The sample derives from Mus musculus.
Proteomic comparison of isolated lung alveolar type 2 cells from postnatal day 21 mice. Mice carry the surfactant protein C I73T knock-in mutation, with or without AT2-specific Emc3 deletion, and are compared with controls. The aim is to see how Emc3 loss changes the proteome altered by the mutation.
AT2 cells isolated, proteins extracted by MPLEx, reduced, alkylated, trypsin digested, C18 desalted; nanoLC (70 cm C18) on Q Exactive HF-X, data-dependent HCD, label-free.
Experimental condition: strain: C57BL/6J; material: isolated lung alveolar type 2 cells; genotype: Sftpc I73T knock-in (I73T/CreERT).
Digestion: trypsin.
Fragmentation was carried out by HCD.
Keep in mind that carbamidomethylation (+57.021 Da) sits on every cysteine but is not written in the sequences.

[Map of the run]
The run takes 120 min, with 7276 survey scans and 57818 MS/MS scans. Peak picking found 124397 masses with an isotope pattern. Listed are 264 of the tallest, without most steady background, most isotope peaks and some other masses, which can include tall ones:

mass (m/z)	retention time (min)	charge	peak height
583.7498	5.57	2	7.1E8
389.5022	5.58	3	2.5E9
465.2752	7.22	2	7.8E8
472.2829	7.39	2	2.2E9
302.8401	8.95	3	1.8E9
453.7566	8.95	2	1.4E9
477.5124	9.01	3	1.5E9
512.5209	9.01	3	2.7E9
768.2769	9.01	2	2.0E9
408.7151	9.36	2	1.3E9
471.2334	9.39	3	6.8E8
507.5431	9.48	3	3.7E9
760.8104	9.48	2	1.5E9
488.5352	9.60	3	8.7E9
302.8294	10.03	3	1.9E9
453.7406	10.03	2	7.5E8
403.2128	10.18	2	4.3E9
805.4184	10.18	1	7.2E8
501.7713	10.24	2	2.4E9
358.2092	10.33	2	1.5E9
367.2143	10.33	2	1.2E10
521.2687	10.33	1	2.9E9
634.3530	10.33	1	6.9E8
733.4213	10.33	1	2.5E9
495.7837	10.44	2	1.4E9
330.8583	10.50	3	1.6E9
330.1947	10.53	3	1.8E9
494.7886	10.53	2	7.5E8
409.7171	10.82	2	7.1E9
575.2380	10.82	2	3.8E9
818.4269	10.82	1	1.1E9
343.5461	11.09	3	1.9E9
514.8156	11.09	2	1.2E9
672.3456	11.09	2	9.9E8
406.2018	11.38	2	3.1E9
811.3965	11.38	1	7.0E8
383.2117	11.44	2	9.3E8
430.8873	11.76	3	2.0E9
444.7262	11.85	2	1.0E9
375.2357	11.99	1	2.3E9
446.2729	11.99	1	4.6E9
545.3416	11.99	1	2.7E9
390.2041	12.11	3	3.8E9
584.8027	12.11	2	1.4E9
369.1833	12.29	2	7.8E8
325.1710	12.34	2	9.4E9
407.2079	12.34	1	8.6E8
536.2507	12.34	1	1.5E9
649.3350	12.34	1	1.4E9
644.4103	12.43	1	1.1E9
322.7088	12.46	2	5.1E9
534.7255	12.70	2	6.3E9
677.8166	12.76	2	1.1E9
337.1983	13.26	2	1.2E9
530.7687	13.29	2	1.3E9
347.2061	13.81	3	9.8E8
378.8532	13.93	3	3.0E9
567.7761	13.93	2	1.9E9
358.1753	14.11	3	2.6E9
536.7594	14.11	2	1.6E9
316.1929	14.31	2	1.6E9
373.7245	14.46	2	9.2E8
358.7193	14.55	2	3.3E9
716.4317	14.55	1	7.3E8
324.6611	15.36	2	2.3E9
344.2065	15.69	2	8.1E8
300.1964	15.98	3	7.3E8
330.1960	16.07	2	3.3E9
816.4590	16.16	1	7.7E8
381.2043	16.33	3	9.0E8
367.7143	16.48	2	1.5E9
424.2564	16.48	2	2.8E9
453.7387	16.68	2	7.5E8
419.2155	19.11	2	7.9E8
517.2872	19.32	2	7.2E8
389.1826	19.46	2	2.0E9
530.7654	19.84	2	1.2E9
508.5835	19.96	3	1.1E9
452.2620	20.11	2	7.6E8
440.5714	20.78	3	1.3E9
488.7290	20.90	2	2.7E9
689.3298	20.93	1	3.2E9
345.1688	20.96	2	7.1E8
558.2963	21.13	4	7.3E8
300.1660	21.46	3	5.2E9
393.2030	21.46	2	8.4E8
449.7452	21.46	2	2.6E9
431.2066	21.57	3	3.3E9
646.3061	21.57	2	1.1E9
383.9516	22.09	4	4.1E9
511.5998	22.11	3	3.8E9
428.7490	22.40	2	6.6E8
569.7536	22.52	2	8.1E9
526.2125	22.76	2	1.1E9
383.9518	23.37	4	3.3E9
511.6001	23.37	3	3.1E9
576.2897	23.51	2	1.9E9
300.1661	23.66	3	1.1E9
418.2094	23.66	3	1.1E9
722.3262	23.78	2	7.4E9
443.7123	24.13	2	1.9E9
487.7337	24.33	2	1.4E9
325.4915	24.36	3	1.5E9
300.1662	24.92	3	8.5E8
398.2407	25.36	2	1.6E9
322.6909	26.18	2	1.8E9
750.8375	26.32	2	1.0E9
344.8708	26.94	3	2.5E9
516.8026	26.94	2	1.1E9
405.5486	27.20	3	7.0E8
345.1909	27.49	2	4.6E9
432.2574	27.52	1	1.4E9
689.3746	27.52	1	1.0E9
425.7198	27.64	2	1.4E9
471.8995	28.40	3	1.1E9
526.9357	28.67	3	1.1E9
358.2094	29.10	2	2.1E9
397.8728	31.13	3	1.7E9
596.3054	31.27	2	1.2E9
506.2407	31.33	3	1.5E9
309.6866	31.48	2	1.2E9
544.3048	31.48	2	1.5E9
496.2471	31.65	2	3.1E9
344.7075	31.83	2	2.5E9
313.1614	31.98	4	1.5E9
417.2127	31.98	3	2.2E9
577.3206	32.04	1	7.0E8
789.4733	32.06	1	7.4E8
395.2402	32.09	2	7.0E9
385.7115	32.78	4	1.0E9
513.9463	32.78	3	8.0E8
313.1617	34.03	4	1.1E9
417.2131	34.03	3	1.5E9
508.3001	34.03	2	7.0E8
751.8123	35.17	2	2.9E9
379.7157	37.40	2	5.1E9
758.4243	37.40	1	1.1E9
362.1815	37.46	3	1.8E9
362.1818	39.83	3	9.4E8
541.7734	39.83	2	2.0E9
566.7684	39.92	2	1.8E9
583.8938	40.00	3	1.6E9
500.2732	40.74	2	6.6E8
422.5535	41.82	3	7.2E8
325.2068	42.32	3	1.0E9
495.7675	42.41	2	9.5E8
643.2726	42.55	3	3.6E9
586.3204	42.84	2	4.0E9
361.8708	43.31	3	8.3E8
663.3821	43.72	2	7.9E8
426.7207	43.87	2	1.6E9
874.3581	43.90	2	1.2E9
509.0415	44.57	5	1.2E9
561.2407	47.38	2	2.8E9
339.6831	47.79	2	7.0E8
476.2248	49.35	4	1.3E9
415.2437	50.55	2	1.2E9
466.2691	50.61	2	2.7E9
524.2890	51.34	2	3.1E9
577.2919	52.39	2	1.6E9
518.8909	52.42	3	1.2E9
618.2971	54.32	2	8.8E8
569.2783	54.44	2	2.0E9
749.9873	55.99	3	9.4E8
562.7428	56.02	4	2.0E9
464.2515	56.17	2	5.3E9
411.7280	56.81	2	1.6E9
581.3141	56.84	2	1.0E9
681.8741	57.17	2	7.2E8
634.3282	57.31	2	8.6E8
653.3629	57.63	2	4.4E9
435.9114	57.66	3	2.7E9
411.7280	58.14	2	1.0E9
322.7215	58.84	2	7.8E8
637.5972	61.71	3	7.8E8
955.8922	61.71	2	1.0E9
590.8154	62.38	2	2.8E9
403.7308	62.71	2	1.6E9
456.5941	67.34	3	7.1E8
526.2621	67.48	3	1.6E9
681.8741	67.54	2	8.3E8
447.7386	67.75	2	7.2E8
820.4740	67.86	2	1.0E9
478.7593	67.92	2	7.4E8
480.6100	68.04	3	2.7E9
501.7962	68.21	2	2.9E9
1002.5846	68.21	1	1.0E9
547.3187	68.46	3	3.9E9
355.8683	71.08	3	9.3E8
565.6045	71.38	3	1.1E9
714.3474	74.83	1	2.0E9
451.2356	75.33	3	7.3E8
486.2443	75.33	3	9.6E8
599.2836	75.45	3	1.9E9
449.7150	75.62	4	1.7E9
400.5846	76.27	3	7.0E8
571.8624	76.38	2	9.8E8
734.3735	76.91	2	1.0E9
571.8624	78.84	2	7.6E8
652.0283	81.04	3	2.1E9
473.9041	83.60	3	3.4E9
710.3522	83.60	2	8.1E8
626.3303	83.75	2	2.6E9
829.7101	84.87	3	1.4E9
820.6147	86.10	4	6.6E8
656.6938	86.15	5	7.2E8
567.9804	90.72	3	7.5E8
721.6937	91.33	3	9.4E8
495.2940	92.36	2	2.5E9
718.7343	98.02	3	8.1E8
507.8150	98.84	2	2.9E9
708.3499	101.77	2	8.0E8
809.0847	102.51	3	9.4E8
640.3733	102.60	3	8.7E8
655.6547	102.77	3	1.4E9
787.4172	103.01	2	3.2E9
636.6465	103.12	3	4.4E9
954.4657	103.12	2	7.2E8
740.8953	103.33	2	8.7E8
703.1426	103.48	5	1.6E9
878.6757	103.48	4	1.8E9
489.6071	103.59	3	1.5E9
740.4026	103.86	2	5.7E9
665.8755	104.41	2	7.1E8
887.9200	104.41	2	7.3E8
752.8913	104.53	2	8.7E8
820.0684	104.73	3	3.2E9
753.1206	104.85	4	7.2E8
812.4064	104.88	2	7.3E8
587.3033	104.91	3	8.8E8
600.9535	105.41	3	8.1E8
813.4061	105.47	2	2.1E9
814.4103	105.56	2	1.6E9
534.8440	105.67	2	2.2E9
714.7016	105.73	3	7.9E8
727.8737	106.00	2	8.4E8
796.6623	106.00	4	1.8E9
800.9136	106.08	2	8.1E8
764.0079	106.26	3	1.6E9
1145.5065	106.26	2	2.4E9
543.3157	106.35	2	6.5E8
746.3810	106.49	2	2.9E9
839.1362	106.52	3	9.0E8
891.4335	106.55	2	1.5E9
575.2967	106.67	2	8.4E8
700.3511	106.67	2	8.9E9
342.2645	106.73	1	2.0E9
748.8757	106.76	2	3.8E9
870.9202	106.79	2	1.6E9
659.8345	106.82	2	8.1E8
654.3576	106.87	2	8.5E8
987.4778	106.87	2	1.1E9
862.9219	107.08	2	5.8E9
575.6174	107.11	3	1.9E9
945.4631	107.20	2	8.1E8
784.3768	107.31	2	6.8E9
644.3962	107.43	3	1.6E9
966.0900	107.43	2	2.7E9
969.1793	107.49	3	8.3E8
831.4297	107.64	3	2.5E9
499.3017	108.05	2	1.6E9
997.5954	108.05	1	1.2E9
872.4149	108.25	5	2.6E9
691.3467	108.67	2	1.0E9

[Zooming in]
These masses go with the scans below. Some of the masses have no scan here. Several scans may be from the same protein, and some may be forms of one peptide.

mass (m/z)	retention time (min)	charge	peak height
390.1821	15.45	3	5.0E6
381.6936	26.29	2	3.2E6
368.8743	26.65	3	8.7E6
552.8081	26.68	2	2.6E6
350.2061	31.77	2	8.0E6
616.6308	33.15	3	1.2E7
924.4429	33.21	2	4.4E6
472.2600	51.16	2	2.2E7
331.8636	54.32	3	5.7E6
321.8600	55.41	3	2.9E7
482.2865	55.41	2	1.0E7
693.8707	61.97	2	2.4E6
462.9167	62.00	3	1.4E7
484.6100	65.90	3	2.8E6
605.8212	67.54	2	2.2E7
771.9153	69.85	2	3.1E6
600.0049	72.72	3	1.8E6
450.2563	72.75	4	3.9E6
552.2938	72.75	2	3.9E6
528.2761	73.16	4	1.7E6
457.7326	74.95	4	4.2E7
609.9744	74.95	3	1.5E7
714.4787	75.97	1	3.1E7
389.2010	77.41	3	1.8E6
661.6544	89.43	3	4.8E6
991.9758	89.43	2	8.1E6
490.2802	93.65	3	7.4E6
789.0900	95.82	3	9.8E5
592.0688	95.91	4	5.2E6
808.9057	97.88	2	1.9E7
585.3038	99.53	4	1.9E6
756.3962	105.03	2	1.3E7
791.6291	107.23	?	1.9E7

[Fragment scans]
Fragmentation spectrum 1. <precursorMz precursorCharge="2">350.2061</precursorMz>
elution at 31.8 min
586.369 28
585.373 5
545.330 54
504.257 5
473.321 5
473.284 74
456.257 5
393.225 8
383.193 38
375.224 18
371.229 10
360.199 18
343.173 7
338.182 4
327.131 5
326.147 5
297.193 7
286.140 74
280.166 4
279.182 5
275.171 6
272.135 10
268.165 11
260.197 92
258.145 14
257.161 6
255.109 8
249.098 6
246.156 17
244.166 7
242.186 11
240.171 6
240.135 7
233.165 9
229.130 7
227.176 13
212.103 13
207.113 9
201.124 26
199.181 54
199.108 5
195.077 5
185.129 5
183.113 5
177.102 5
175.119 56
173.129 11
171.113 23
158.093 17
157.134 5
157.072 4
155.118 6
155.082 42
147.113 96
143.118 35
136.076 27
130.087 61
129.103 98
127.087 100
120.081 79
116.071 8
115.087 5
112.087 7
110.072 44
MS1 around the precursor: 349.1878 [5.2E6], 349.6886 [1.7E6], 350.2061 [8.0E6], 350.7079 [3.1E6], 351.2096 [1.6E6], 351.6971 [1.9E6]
Match: GPGIDIK (98%)
Assignments:
127.087,a2
129.103,y1-H2O
130.087,y1-NH3
147.113,y1
155.082,b2
212.103,b3
242.186,y2-H2O
260.197,y2
268.165,internal PGI
286.140,internal GID
375.224,y3
383.193,internal PGID
545.330,y5

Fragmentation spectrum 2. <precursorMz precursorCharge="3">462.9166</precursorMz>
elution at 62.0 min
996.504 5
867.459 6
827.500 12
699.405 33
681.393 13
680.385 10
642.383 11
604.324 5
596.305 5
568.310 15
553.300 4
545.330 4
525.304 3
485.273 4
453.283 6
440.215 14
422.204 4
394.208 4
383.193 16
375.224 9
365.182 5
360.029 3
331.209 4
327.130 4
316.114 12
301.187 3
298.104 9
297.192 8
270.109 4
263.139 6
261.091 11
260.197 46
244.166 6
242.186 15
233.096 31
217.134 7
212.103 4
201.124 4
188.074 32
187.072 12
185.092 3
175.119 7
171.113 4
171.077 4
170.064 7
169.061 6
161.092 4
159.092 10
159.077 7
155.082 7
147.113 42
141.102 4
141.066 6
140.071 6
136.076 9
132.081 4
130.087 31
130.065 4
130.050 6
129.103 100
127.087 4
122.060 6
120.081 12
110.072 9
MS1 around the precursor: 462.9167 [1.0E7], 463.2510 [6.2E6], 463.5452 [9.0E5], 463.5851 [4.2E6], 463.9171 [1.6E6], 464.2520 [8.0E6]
Against scan 1, the neutral mass is about 687.33 Da heavier. Shared peaks include scan 1's y1, y2, y3 and y5.
Match: MEGELKGPGIDIK (99%)
Assignments:
129.103,y1-H2O
130.087,y1-NH3
147.113,y1
212.103,internal GPG
233.096,a2
242.186,y2-H2O
260.197,y2
261.091,b2
298.104,internal EGE-H2O
316.114,internal EGE
375.224,y3
383.193,internal PGID
545.330,y5
642.383,y6
681.393,y7-H2O
699.405,y7
827.500,y8

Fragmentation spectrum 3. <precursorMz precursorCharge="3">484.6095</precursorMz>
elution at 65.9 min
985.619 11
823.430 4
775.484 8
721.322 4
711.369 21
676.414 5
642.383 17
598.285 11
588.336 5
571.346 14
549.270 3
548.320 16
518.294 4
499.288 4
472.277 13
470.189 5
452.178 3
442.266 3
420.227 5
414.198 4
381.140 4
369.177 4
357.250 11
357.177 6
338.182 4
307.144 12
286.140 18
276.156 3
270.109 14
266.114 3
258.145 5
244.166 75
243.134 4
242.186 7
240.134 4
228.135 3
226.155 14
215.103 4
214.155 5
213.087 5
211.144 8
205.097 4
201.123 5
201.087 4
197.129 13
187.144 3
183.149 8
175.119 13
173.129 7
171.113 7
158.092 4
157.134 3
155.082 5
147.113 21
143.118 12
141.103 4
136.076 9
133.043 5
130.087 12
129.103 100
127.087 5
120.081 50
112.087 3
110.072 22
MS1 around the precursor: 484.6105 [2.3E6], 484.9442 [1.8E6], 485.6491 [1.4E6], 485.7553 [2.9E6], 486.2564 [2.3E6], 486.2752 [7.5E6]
Match: IKAEGPDVAVDLPK (99%)
Assignments:
129.103,y1-H2O
130.087,y1-NH3
147.113,y1
226.155,y2-H2O
242.186,b2
244.166,y2
270.109,internal GPD
286.140,internal DVA
357.250,y3
369.177,internal GPDV
420.227,y8-NH3^2
442.266,b4
472.277,y4
499.288,b5
571.346,y5
642.383,y6
711.369,b7

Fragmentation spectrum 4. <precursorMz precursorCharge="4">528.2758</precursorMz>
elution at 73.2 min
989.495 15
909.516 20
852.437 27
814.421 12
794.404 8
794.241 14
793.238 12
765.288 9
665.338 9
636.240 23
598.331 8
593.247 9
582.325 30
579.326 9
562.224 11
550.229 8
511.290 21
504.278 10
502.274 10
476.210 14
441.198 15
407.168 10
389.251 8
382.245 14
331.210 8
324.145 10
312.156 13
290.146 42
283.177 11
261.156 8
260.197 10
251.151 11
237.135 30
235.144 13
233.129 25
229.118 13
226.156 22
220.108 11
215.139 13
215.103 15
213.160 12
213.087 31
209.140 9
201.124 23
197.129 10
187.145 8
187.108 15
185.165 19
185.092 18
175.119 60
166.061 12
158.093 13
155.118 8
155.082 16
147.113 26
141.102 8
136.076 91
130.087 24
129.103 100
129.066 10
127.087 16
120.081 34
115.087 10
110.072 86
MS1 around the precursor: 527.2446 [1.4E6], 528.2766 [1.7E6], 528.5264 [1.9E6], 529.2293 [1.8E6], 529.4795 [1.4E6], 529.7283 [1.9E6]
Match: GPKVEAPDVEVHGPDWHLK (99%)
Assignments:
110.072,imm. H
127.087,a2
129.103,y1-H2O
130.087,y1-NH3
147.113,y1
155.082,b2
260.197,y2
283.177,b3
312.156,internal PDV
382.245,b4
407.168,internal HGPD
441.198,internal PDVE
511.290,b5
582.325,b6
794.404,b8
852.437,y7
989.495,y8

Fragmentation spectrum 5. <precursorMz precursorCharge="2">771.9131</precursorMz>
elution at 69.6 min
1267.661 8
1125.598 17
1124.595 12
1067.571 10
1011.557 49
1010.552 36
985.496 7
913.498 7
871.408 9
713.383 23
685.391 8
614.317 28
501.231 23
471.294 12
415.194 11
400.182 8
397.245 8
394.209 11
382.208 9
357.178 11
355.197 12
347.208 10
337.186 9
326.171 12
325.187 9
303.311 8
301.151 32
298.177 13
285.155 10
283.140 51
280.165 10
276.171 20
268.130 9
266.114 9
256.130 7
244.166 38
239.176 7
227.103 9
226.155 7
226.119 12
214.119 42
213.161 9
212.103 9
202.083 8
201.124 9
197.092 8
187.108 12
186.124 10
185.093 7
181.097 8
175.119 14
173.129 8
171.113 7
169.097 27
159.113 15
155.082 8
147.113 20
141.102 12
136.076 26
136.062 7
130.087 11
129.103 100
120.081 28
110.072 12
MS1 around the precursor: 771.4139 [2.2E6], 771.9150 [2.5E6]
Match: FKAEGPEVDVNLPK (99%)
Assignments:
120.081,imm. F
129.103,y1-H2O
130.087,y1-NH3
147.113,y1
226.155,y2-H2O
244.166,y2
276.171,b2
325.187,internal NLP
326.171,internal PEV
347.208,b3
471.294,y4
685.391,y6
913.498,y8
1010.552,y9
1067.571,y10
1267.661,y12

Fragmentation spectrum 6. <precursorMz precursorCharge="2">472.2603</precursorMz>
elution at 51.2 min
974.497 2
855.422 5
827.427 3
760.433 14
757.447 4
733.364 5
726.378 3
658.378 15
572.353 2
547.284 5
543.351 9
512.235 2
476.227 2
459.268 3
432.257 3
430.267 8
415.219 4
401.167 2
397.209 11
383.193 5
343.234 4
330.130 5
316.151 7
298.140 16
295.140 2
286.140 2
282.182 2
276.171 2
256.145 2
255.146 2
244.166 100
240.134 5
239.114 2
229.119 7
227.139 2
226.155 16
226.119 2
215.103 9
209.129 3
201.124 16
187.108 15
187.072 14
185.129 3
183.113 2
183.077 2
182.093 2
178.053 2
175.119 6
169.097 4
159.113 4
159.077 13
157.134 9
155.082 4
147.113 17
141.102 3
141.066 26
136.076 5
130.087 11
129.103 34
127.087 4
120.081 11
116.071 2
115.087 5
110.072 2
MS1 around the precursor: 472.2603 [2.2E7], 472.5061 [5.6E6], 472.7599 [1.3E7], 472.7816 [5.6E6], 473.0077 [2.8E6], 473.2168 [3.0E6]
Match: ADVDISVPK (99%)
Assignments:
129.103,y1-H2O
130.087,y1-NH3
147.113,y1
159.077,a2
187.072,b2
226.155,y2-H2O
227.139,y2-NH3
244.166,y2
286.140,b3
298.140,internal DIS-H2O
316.151,internal DIS
330.130,internal DVD
343.234,y3
401.167,b4
415.219,internal VDIS
430.267,y4
543.351,y5
658.378,y6
757.447,y7

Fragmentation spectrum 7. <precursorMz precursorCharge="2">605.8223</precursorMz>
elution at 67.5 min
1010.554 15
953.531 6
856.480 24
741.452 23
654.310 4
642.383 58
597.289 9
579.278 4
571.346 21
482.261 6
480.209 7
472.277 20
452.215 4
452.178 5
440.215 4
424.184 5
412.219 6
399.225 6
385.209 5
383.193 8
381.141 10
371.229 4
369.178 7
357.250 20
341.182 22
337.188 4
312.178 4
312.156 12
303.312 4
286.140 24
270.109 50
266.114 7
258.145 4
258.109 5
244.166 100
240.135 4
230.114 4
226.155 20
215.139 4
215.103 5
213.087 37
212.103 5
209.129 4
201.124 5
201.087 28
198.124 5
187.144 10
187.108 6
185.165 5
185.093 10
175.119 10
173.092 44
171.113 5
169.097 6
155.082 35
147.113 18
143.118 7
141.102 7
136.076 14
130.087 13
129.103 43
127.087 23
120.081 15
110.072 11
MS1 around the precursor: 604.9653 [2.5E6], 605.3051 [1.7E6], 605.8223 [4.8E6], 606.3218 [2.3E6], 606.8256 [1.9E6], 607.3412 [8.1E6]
Compared with scan 3, the neutral mass is about 241.18 Da lighter. Shared peaks include that scan's y1, y2, y3, y4, y5 and y6. Shifted by that mass: scan 3's b4 to 201.087 (b2 here), b5 to 258.109 (b3 here).
Match: AEGPDVAVDLPK (99%)
Assignments:
127.087,internal GP-CO
129.103,y1-H2O
130.087,y1-NH3
143.118,internal VA-CO
147.113,y1
155.082,internal GP
171.113,internal VA
173.092,a2
185.093,internal PD-CO
187.108,internal DV-CO
201.087,b2
213.087,internal PD
215.103,internal DV
226.155,y2-H2O
230.114,a3
244.166,y2
258.109,b3
270.109,internal GPD
286.140,internal DVA
312.156,internal PDV
357.250,y3
369.178,internal GPDV
371.229,y7^2
383.193,internal PDVA
385.209,internal DVAV
399.225,internal AVDL
452.178,b5-H2O
472.277,y4
482.261,internal PDVAV
571.346,y5
597.289,internal PDVAVD
642.383,y6
741.452,y7
856.480,y8
953.531,y9
1010.554,y10

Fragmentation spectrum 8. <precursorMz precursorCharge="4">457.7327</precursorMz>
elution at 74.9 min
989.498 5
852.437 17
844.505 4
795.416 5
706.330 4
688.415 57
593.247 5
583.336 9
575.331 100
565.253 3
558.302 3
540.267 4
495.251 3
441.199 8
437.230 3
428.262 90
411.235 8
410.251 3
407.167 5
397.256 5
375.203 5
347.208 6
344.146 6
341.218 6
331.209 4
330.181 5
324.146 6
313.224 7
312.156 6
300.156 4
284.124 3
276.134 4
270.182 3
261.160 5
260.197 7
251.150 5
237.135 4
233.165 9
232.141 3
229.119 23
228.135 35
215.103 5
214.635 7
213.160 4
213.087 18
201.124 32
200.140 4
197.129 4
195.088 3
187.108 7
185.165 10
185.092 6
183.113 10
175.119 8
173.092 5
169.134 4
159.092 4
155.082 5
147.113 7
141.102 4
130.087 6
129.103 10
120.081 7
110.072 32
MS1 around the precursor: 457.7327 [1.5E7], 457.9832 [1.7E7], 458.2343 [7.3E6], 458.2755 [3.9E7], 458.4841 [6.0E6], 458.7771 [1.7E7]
Against scan 4, this peptide measures about 282.17 Da lighter. Shared peaks include scan 4's y1, y2, y7 and y8. Shifted by that mass: scan 4's b5 to 229.119 (b2 here), b6 to 300.156 (b3 here).
Match: VEAPDVEVHGPDWHLK (99%)
Assignments:
110.072,imm. H
129.103,y1-H2O
130.087,y1-NH3
147.113,y1
159.092,imm. W
201.124,a2
229.119,b2
260.197,y2
284.124,internal APD
300.156,b3
312.156,internal PDV
344.146,internal DVE
397.256,y3
407.167,internal HGPD
437.230,internal WHL
441.199,internal PDVE
495.251,y8^2
540.267,internal PDVEV
583.336,y4
795.416,y6
852.437,y7
989.498,y8
Likely co-fragmented peptide: AGVIFPVGR/2 at m/z 458.28, with y1 175.119, b3 228.135, y2 232.141, y3 331.209, b4 341.218, y4 428.262, y5 575.331, y6 688.415, y8 844.505

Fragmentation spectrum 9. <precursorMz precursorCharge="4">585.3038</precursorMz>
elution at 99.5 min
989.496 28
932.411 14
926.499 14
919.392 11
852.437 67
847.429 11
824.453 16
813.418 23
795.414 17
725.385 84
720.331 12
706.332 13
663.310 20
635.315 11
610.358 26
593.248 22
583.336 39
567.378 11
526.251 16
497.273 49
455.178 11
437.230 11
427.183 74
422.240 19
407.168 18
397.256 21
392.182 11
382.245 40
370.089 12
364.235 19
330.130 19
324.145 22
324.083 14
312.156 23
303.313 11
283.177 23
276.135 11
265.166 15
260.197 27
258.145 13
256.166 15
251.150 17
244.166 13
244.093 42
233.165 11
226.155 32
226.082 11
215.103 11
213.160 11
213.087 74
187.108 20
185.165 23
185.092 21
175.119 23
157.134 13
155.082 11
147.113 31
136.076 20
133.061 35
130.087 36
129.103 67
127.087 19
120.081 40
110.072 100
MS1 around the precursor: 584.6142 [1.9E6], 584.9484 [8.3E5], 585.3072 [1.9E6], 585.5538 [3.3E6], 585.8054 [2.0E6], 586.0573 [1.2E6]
Match: GPKVDIDVPDVDVHGPDWHLK (99%)
Assignments:
110.072,imm. H
127.087,a2
129.103,y1-H2O
130.087,y1-NH3
147.113,y1
155.082,b2
185.092,internal PD-CO
187.108,internal VD-CO
213.087,internal PD
215.103,internal VD
226.155,internal PK
251.150,internal HL
260.197,y2
265.166,b3-H2O
283.177,b3
312.156,internal DVP
324.145,internal WH
330.130,internal DVD
364.235,b4-H2O
382.245,b4
397.256,y3
407.168,internal HGPD
427.183,internal DVPD
437.230,internal WHL
497.273,b5
526.251,internal PDVDV
583.336,y4
610.358,b6
663.310,internal PDVDVH
725.385,b7
795.414,y6
824.453,b8
852.437,y7
989.496,y8

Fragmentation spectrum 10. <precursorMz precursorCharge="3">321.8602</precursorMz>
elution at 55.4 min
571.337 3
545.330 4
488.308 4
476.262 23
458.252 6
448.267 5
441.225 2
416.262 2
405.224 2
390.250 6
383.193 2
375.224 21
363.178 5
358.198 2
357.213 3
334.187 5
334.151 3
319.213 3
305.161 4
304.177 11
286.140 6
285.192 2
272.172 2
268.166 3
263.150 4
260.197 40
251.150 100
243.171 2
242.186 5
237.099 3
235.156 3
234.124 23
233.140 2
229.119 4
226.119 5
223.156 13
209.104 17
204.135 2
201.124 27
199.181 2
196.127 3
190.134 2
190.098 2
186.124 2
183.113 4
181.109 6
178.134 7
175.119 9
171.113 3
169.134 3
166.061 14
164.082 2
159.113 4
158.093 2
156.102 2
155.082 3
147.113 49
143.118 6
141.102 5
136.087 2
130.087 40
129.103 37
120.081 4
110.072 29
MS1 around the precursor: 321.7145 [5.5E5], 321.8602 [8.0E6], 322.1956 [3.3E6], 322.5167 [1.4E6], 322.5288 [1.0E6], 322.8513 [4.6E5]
Match: LHAPGLDLK (99%)
Assignments:
110.072,imm. H
129.103,y1-H2O
130.087,y1-NH3
143.118,internal GL-CO
147.113,y1
155.082,internal PG
171.113,internal GL
181.109,internal HA-CO
201.124,internal LD-CO
209.104,internal HA
223.156,a2
226.119,internal APG
229.119,internal LD
233.140,b2-H2O
242.186,y2-H2O
243.171,y2-NH3
251.150,b2
260.197,y2
268.166,internal PGL
286.140,internal GLD
304.177,b3-H2O
357.213,y7^2
358.198,y3-NH3
363.178,internal HAPG
375.224,y3
383.193,internal PGLD
448.267,a5
458.252,b5-H2O
476.262,b5
488.308,y4
545.330,y5
571.337,b6-H2O

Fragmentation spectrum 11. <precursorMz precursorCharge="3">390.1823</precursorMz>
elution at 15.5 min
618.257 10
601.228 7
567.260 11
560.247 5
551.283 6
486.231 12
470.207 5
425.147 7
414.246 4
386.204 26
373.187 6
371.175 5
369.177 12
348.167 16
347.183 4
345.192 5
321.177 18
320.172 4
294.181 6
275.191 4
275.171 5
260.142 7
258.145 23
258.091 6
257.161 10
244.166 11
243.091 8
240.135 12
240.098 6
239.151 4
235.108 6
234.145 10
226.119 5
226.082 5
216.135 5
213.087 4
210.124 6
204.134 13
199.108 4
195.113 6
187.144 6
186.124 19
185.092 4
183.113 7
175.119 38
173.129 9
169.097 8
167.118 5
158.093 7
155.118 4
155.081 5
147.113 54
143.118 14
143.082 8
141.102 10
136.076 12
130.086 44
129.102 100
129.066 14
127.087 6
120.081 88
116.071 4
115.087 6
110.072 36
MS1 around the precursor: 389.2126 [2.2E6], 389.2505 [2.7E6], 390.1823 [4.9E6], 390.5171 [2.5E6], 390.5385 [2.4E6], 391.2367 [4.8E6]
Match: KMENDFEQK (98%)
Assignments:
120.081,imm. F
129.102,y1-H2O
130.086,y1-NH3
147.113,y1
257.161,y2-H2O
258.145,y2-NH3
260.142,b2
275.171,y2
371.175,b3-H2O
386.204,y3-H2O
551.283,y4
601.228,b5-NH3
618.257,b5

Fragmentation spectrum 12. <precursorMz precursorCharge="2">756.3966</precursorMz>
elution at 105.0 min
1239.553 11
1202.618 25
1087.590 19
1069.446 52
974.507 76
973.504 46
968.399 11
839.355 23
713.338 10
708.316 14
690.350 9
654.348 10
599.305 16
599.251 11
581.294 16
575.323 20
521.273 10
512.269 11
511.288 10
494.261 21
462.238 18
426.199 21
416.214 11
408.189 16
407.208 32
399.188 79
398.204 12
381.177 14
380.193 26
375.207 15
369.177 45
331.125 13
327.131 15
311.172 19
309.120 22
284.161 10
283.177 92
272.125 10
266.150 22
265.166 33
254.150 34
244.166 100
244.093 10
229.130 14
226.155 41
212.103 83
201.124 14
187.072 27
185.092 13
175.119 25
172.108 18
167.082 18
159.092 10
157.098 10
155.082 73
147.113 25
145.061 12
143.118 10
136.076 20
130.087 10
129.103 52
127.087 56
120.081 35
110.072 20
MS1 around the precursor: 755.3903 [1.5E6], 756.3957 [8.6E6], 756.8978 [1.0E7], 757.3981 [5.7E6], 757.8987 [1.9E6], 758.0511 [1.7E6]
Match: GPGVDLPSVDLSMPK (99%)
Assignments:
127.087,a2
129.103,y1-H2O
130.087,y1-NH3
147.113,y1
155.082,b2
212.103,b3
226.155,y2-H2O
244.166,y2
254.150,internal PGV
266.150,internal PSV-H2O
272.125,internal GVD
283.177,a4
284.161,internal PSV
311.172,b4
369.177,internal PGVD
375.207,y3
398.204,a5
399.188,internal PSVD
408.189,b5-H2O
426.199,b5
462.238,y4
512.269,internal PSVDL
521.273,b6-H2O
575.323,y5
599.305,internal PSVDLS
690.350,y6
973.504,y9

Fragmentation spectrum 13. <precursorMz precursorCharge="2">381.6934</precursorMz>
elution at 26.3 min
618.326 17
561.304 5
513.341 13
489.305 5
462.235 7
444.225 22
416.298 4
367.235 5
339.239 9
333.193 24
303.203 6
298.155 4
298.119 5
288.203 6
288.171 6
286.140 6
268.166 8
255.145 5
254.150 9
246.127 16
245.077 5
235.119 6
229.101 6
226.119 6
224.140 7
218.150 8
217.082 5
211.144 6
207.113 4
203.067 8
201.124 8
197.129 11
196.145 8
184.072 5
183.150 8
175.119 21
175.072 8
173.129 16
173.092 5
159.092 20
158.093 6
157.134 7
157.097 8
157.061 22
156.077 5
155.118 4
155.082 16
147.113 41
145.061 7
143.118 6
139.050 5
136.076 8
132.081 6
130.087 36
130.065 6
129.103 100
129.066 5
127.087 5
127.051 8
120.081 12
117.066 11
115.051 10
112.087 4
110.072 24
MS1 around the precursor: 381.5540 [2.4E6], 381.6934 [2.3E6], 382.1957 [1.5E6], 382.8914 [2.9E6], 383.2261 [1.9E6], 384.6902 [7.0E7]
Match: GSGVEWK (98%)
Assignments:
117.066,a2
127.051,b2-H2O
129.103,y1-H2O
130.087,y1-NH3
145.061,b2
147.113,y1
159.092,imm. W
184.072,b3-H2O
286.140,internal GVE
333.193,y2
444.225,y3-H2O
462.235,y3
561.304,y4
618.326,y5

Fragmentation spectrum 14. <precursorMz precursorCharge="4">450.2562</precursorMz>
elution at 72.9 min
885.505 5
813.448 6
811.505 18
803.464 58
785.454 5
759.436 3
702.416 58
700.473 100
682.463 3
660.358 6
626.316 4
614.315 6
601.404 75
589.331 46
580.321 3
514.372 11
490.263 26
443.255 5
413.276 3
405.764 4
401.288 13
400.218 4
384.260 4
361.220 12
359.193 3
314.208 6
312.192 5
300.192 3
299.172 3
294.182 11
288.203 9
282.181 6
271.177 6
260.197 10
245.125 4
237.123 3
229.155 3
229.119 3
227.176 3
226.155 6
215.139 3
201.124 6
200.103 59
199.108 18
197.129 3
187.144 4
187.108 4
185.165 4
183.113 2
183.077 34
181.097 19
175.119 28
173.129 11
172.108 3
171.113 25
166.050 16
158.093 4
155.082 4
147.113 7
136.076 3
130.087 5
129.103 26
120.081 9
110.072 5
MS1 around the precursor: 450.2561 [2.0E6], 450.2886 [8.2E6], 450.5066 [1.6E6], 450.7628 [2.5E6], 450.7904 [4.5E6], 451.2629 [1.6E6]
Match: VKGDVDVSLPKVEGDLK (90%)
Assignments:
129.103,y1-H2O
130.087,y1-NH3
147.113,y1
260.197,y2
400.218,b4
443.255,y8^2
614.315,b6
660.358,y6
885.505,y8

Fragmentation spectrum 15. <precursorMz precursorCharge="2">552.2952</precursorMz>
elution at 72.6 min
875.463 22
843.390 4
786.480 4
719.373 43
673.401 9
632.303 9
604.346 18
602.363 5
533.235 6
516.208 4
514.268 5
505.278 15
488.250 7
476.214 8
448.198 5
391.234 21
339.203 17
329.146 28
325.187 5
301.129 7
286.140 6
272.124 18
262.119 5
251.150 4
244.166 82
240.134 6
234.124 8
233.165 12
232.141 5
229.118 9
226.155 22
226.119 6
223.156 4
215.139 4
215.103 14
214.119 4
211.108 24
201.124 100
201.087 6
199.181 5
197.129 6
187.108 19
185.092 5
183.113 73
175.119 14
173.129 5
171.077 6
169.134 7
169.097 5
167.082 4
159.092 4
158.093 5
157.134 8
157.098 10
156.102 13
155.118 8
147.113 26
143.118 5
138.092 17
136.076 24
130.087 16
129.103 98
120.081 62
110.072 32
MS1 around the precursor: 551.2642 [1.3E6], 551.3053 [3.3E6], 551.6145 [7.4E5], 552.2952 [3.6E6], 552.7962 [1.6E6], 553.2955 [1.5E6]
Match: EVGVDVNFPK (90%)
Assignments:
120.081,imm. F
129.103,y1-H2O
130.087,y1-NH3
147.113,y1
157.098,internal VG
187.108,internal VD-CO
201.124,a2
211.108,b2-H2O
214.119,internal VN
215.103,internal VD
226.155,y2-H2O
229.118,b2
234.124,internal NF-CO
244.166,y2
262.119,internal NF
272.124,internal GVD
286.140,b3
329.146,internal DVN
391.234,y3
476.214,internal DVNF
488.250,y4-NH3
505.278,y4
604.346,y5
719.373,y6
843.390,b8-NH3
875.463,y8

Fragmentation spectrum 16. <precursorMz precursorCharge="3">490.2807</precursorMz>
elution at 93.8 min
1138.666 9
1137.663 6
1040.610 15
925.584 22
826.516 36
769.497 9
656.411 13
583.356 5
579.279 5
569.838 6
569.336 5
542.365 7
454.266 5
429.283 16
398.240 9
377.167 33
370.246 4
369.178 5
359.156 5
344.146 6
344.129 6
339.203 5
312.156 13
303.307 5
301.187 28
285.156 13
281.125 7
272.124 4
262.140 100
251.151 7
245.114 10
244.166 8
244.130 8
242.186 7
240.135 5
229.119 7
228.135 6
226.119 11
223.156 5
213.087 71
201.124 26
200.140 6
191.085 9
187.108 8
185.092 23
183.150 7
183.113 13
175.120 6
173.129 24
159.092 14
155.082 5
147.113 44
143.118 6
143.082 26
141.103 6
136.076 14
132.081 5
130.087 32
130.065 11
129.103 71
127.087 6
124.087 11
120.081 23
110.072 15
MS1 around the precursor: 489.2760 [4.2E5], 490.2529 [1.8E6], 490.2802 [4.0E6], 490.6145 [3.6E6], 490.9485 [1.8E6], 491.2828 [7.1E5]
Match: ISMPDVGLNLKGPK (99%)
Assignments:
129.103,y1-H2O
130.087,y1-NH3
147.113,y1
173.129,a2
183.113,b2-H2O
201.124,b2
244.166,y2
272.124,internal DVG
285.156,internal GLN
301.187,y3
312.156,internal PDV
344.129,internal MPD
369.178,internal PDVG
398.240,internal GLNL
429.283,y4
542.365,y5
569.336,y11^2
569.838,y11^2 iso1
656.411,y6
769.497,y7
826.516,y8
925.584,y9
1040.610,y10
1137.663,y11
1138.666,y11 iso1

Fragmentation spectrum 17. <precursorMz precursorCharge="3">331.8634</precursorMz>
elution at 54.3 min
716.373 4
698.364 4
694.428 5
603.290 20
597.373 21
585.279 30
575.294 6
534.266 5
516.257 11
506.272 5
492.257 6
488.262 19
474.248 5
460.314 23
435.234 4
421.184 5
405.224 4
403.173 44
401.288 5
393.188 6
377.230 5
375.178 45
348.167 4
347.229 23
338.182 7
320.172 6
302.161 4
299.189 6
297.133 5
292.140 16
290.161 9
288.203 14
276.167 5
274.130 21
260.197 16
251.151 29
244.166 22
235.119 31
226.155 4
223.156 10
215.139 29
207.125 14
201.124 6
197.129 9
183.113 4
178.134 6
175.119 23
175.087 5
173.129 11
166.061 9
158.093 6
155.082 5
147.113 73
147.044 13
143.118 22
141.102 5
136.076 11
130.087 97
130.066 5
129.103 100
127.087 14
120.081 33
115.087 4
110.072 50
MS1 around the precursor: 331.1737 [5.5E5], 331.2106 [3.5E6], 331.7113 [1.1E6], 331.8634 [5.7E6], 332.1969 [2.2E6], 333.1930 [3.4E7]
Match: LEGPHLSLK (99%)
Assignments:
110.072,imm. H
129.103,y1-H2O
130.087,y1-NH3
147.113,y1
215.139,a2
260.197,y2
292.140,internal GPH
299.189,y5^2
320.172,internal HLS-H2O
338.182,internal HLS
347.229,y3
405.224,internal GPHL
421.184,internal EGPH
435.234,internal PHLS
460.314,y4
506.272,a5
516.257,b5-H2O
534.266,b5
597.373,y5
694.428,y6
716.373,b7-H2O

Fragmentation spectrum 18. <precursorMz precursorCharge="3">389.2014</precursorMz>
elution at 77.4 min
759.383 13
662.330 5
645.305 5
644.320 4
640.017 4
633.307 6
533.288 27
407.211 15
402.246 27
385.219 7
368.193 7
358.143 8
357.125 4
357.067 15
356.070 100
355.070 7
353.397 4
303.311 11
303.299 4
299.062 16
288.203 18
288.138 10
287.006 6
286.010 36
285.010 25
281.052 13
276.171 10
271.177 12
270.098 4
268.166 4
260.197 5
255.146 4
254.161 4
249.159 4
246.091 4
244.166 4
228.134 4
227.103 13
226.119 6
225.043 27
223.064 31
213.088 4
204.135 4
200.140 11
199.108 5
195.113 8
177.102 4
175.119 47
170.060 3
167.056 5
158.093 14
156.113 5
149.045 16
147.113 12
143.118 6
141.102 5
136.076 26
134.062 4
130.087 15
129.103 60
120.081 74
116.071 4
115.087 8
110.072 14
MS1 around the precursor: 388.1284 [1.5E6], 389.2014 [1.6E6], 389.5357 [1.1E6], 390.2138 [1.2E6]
Match: FKMPEMNIR (99%)
Assignments:
120.081,imm. F
158.093,y1-NH3
175.119,y1
271.177,y2-NH3
276.171,b2
288.203,y2
358.143,internal MPE
385.219,y3-NH3
402.246,y3
407.211,b3
533.288,y4
633.307,b5
644.320,y5-H2O
645.305,y5-NH3
662.330,y5
759.383,y6

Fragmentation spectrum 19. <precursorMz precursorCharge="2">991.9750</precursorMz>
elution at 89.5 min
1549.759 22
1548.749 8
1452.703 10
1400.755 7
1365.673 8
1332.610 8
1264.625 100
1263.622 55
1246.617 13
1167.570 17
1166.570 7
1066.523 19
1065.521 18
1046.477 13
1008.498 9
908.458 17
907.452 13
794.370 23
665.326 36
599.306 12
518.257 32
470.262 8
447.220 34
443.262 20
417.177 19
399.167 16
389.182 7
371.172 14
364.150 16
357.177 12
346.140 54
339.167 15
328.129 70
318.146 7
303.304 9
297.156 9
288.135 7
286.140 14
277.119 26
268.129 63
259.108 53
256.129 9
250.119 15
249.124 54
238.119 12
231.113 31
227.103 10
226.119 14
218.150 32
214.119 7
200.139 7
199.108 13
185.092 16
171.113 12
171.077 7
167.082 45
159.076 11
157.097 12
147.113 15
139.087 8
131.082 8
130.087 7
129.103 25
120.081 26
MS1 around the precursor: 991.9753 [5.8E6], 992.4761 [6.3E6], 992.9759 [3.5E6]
Match: EFSAPSTPTGTLEFAGGDAK (99%)
Assignments:
120.081,imm. F
129.103,y1-H2O
130.087,y1-NH3
131.082,internal SA-CO
147.113,y1
157.097,internal PS-CO
159.076,internal SA
167.082,internal PS-H2O
171.113,internal TP-CO
185.092,internal PS
199.108,internal TP
200.139,y2-H2O
218.150,y2
238.119,internal SAP-H2O
249.124,a2
256.129,internal SAP
259.108,b2-H2O
268.129,internal PST-H2O
277.119,b2
286.140,internal PST
346.140,b3-H2O
357.177,internal APST
364.150,b3
417.177,b4-H2O
447.220,y5
470.262,internal PTGTL
518.257,y6
599.306,internal PTGTLE
665.326,y7
794.370,y8
907.452,y9
1008.498,y10
1065.521,y11
1066.523,y11 iso1
1166.570,y12
1263.622,y13
1548.749,y16

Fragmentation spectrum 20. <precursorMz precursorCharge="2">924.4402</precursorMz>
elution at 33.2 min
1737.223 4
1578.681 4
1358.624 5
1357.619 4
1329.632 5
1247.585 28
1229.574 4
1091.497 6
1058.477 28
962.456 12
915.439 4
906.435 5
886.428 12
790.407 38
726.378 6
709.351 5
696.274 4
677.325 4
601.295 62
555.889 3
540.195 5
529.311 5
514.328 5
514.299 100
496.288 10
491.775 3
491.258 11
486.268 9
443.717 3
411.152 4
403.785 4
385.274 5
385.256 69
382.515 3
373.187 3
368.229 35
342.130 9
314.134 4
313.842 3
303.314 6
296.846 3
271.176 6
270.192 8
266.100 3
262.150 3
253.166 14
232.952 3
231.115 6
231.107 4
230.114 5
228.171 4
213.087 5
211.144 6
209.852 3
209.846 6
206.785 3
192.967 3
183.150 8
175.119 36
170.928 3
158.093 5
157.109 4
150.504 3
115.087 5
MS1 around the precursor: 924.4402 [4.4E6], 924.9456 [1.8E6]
Match: LRSEDGVEGDLGETQSR (99%)
Assignments:
157.109,y1-H2O
158.093,y1-NH3
175.119,y1
230.114,internal TQ
253.166,b2-NH3
262.150,y2
270.192,b2
373.187,y3-NH3
443.717,b8^2
486.268,b4
491.258,y4
601.295,b5
677.325,y6
790.407,y7
886.428,b8
915.439,parent-H2O^2
962.456,y9
1058.477,b10
1091.497,y10
1229.574,y12-H2O
1247.585,y12
1329.632,a13
1357.619,b13
1358.624,b13 iso1
1578.681,y15

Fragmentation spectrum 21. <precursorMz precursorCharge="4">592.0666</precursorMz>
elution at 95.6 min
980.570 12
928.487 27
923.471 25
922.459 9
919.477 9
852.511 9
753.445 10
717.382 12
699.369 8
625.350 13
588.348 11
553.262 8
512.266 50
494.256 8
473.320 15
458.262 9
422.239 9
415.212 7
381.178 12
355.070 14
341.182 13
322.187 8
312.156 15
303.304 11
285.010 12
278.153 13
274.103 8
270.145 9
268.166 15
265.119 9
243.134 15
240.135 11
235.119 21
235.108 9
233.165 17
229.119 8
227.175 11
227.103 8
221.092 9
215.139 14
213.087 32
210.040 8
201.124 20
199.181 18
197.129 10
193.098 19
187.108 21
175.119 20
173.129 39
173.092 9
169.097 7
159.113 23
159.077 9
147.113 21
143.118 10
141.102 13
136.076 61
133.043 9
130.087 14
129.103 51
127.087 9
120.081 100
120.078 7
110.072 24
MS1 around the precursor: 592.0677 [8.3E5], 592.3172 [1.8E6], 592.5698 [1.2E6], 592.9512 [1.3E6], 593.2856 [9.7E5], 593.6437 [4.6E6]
Match: VSVATPDVSLEASEGAVKLPHMK (90%)
Assignments:
110.072,imm. H
129.103,y1-H2O
130.087,y1-NH3
147.113,y1
159.113,a2
169.097,b2-H2O
187.108,b2
268.166,b3-H2O
270.145,internal ATP
274.103,internal SEG
278.153,y2
312.156,internal PDV
415.212,y3
458.262,b5
494.256,y4-H2O
512.266,y4
625.350,y5
753.445,y6
852.511,y7
980.570,y9

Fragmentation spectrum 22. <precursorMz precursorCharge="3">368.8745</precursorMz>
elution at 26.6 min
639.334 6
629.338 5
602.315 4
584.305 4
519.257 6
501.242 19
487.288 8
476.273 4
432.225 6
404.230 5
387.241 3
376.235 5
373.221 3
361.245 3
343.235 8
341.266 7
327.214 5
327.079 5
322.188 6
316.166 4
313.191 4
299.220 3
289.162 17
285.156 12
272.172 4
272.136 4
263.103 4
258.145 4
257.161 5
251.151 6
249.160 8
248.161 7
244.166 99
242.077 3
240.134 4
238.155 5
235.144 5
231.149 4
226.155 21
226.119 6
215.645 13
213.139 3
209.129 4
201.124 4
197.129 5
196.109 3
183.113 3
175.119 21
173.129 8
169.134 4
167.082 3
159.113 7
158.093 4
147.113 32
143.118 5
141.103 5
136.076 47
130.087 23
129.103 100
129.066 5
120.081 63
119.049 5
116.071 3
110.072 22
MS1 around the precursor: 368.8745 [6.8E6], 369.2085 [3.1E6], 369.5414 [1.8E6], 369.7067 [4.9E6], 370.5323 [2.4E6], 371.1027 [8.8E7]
Match: VKGAFDGSVPK (99%)
Assignments:
120.081,imm. F
129.103,y1-H2O
130.087,y1-NH3
147.113,y1
226.155,y2-H2O
235.144,y5-H2O^2
244.166,y2
257.161,internal KGA
343.235,y3
404.230,internal KGAF
487.288,y5
584.305,y6-H2O
602.315,y6

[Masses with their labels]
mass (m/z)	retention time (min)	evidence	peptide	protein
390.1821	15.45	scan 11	KMENDFEQK	Diaph1
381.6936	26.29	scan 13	GSGVEWK	Ahnak
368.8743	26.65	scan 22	VKGAFDGSVPK	Ahnak
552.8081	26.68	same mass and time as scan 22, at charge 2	VKGAFDGSVPK	Ahnak
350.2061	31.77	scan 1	GPGIDIK	Ahnak
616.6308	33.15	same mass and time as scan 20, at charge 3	LRSEDGVEGDLGETQSR	Ahnak
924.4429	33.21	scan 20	LRSEDGVEGDLGETQSR	Ahnak
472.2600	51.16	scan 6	ADVDISVPK	Ahnak
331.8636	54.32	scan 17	LEGPHLSLK	Ahnak
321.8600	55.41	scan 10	LHAPGLDLK	Ahnak
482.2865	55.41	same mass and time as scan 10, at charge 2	LHAPGLDLK	Ahnak
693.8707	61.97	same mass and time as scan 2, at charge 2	MEGELKGPGIDIK	Ahnak
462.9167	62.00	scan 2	MEGELKGPGIDIK	Ahnak
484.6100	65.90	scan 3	IKAEGPDVAVDLPK	Ahnak
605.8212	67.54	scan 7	AEGPDVAVDLPK	Ahnak
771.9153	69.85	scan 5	FKAEGPEVDVNLPK	Ahnak
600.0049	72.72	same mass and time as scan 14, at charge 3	VKGDVDVSLPKVEGDLK	Ahnak
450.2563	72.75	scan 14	VKGDVDVSLPKVEGDLK	Ahnak
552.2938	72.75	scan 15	EVGVDVNFPK	Ahnak
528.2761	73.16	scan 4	GPKVEAPDVEVHGPDWHLK	Ahnak
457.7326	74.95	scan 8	VEAPDVEVHGPDWHLK	Ahnak
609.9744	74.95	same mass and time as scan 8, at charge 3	VEAPDVEVHGPDWHLK	Ahnak
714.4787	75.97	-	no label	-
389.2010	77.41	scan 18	FKMPEMNIR	Ahnak
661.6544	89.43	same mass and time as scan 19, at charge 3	EFSAPSTPTGTLEFAGGDAK	Ahnak
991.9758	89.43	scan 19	EFSAPSTPTGTLEFAGGDAK	Ahnak
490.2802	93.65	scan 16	ISMPDVGLNLKGPK	Ahnak
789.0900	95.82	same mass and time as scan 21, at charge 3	VSVATPDVSLEASEGAVKLPHMK	Ahnak
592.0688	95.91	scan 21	VSVATPDVSLEASEGAVKLPHMK	Ahnak
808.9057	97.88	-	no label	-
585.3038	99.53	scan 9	GPKVDIDVPDVDVHGPDWHLK	Ahnak
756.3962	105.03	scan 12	GPGVDLPSVDLSMPK	Ahnak
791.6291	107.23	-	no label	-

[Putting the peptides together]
- Scans 1, 2, 3, 4, 5, 6, 7, 8, 9, 10, 12, 13, 14, 15, 16, 17, 18, 19, 20, 21 and 22: 21 peptides of AHNAK nucleoprotein (Ahnak, E9Q616). These scans cover residues 134-150, 761-774, 805-813, 1024-1032, 1332-1348, 1610-1628, 1698-1711, 2603-2623, 3215-3228, 4188-4200, 4641-4651, 5053-5076, 5104-5112, 5165-5187, 5365-5371, 5450-5459 and 5561-5580 of its 5656 residues.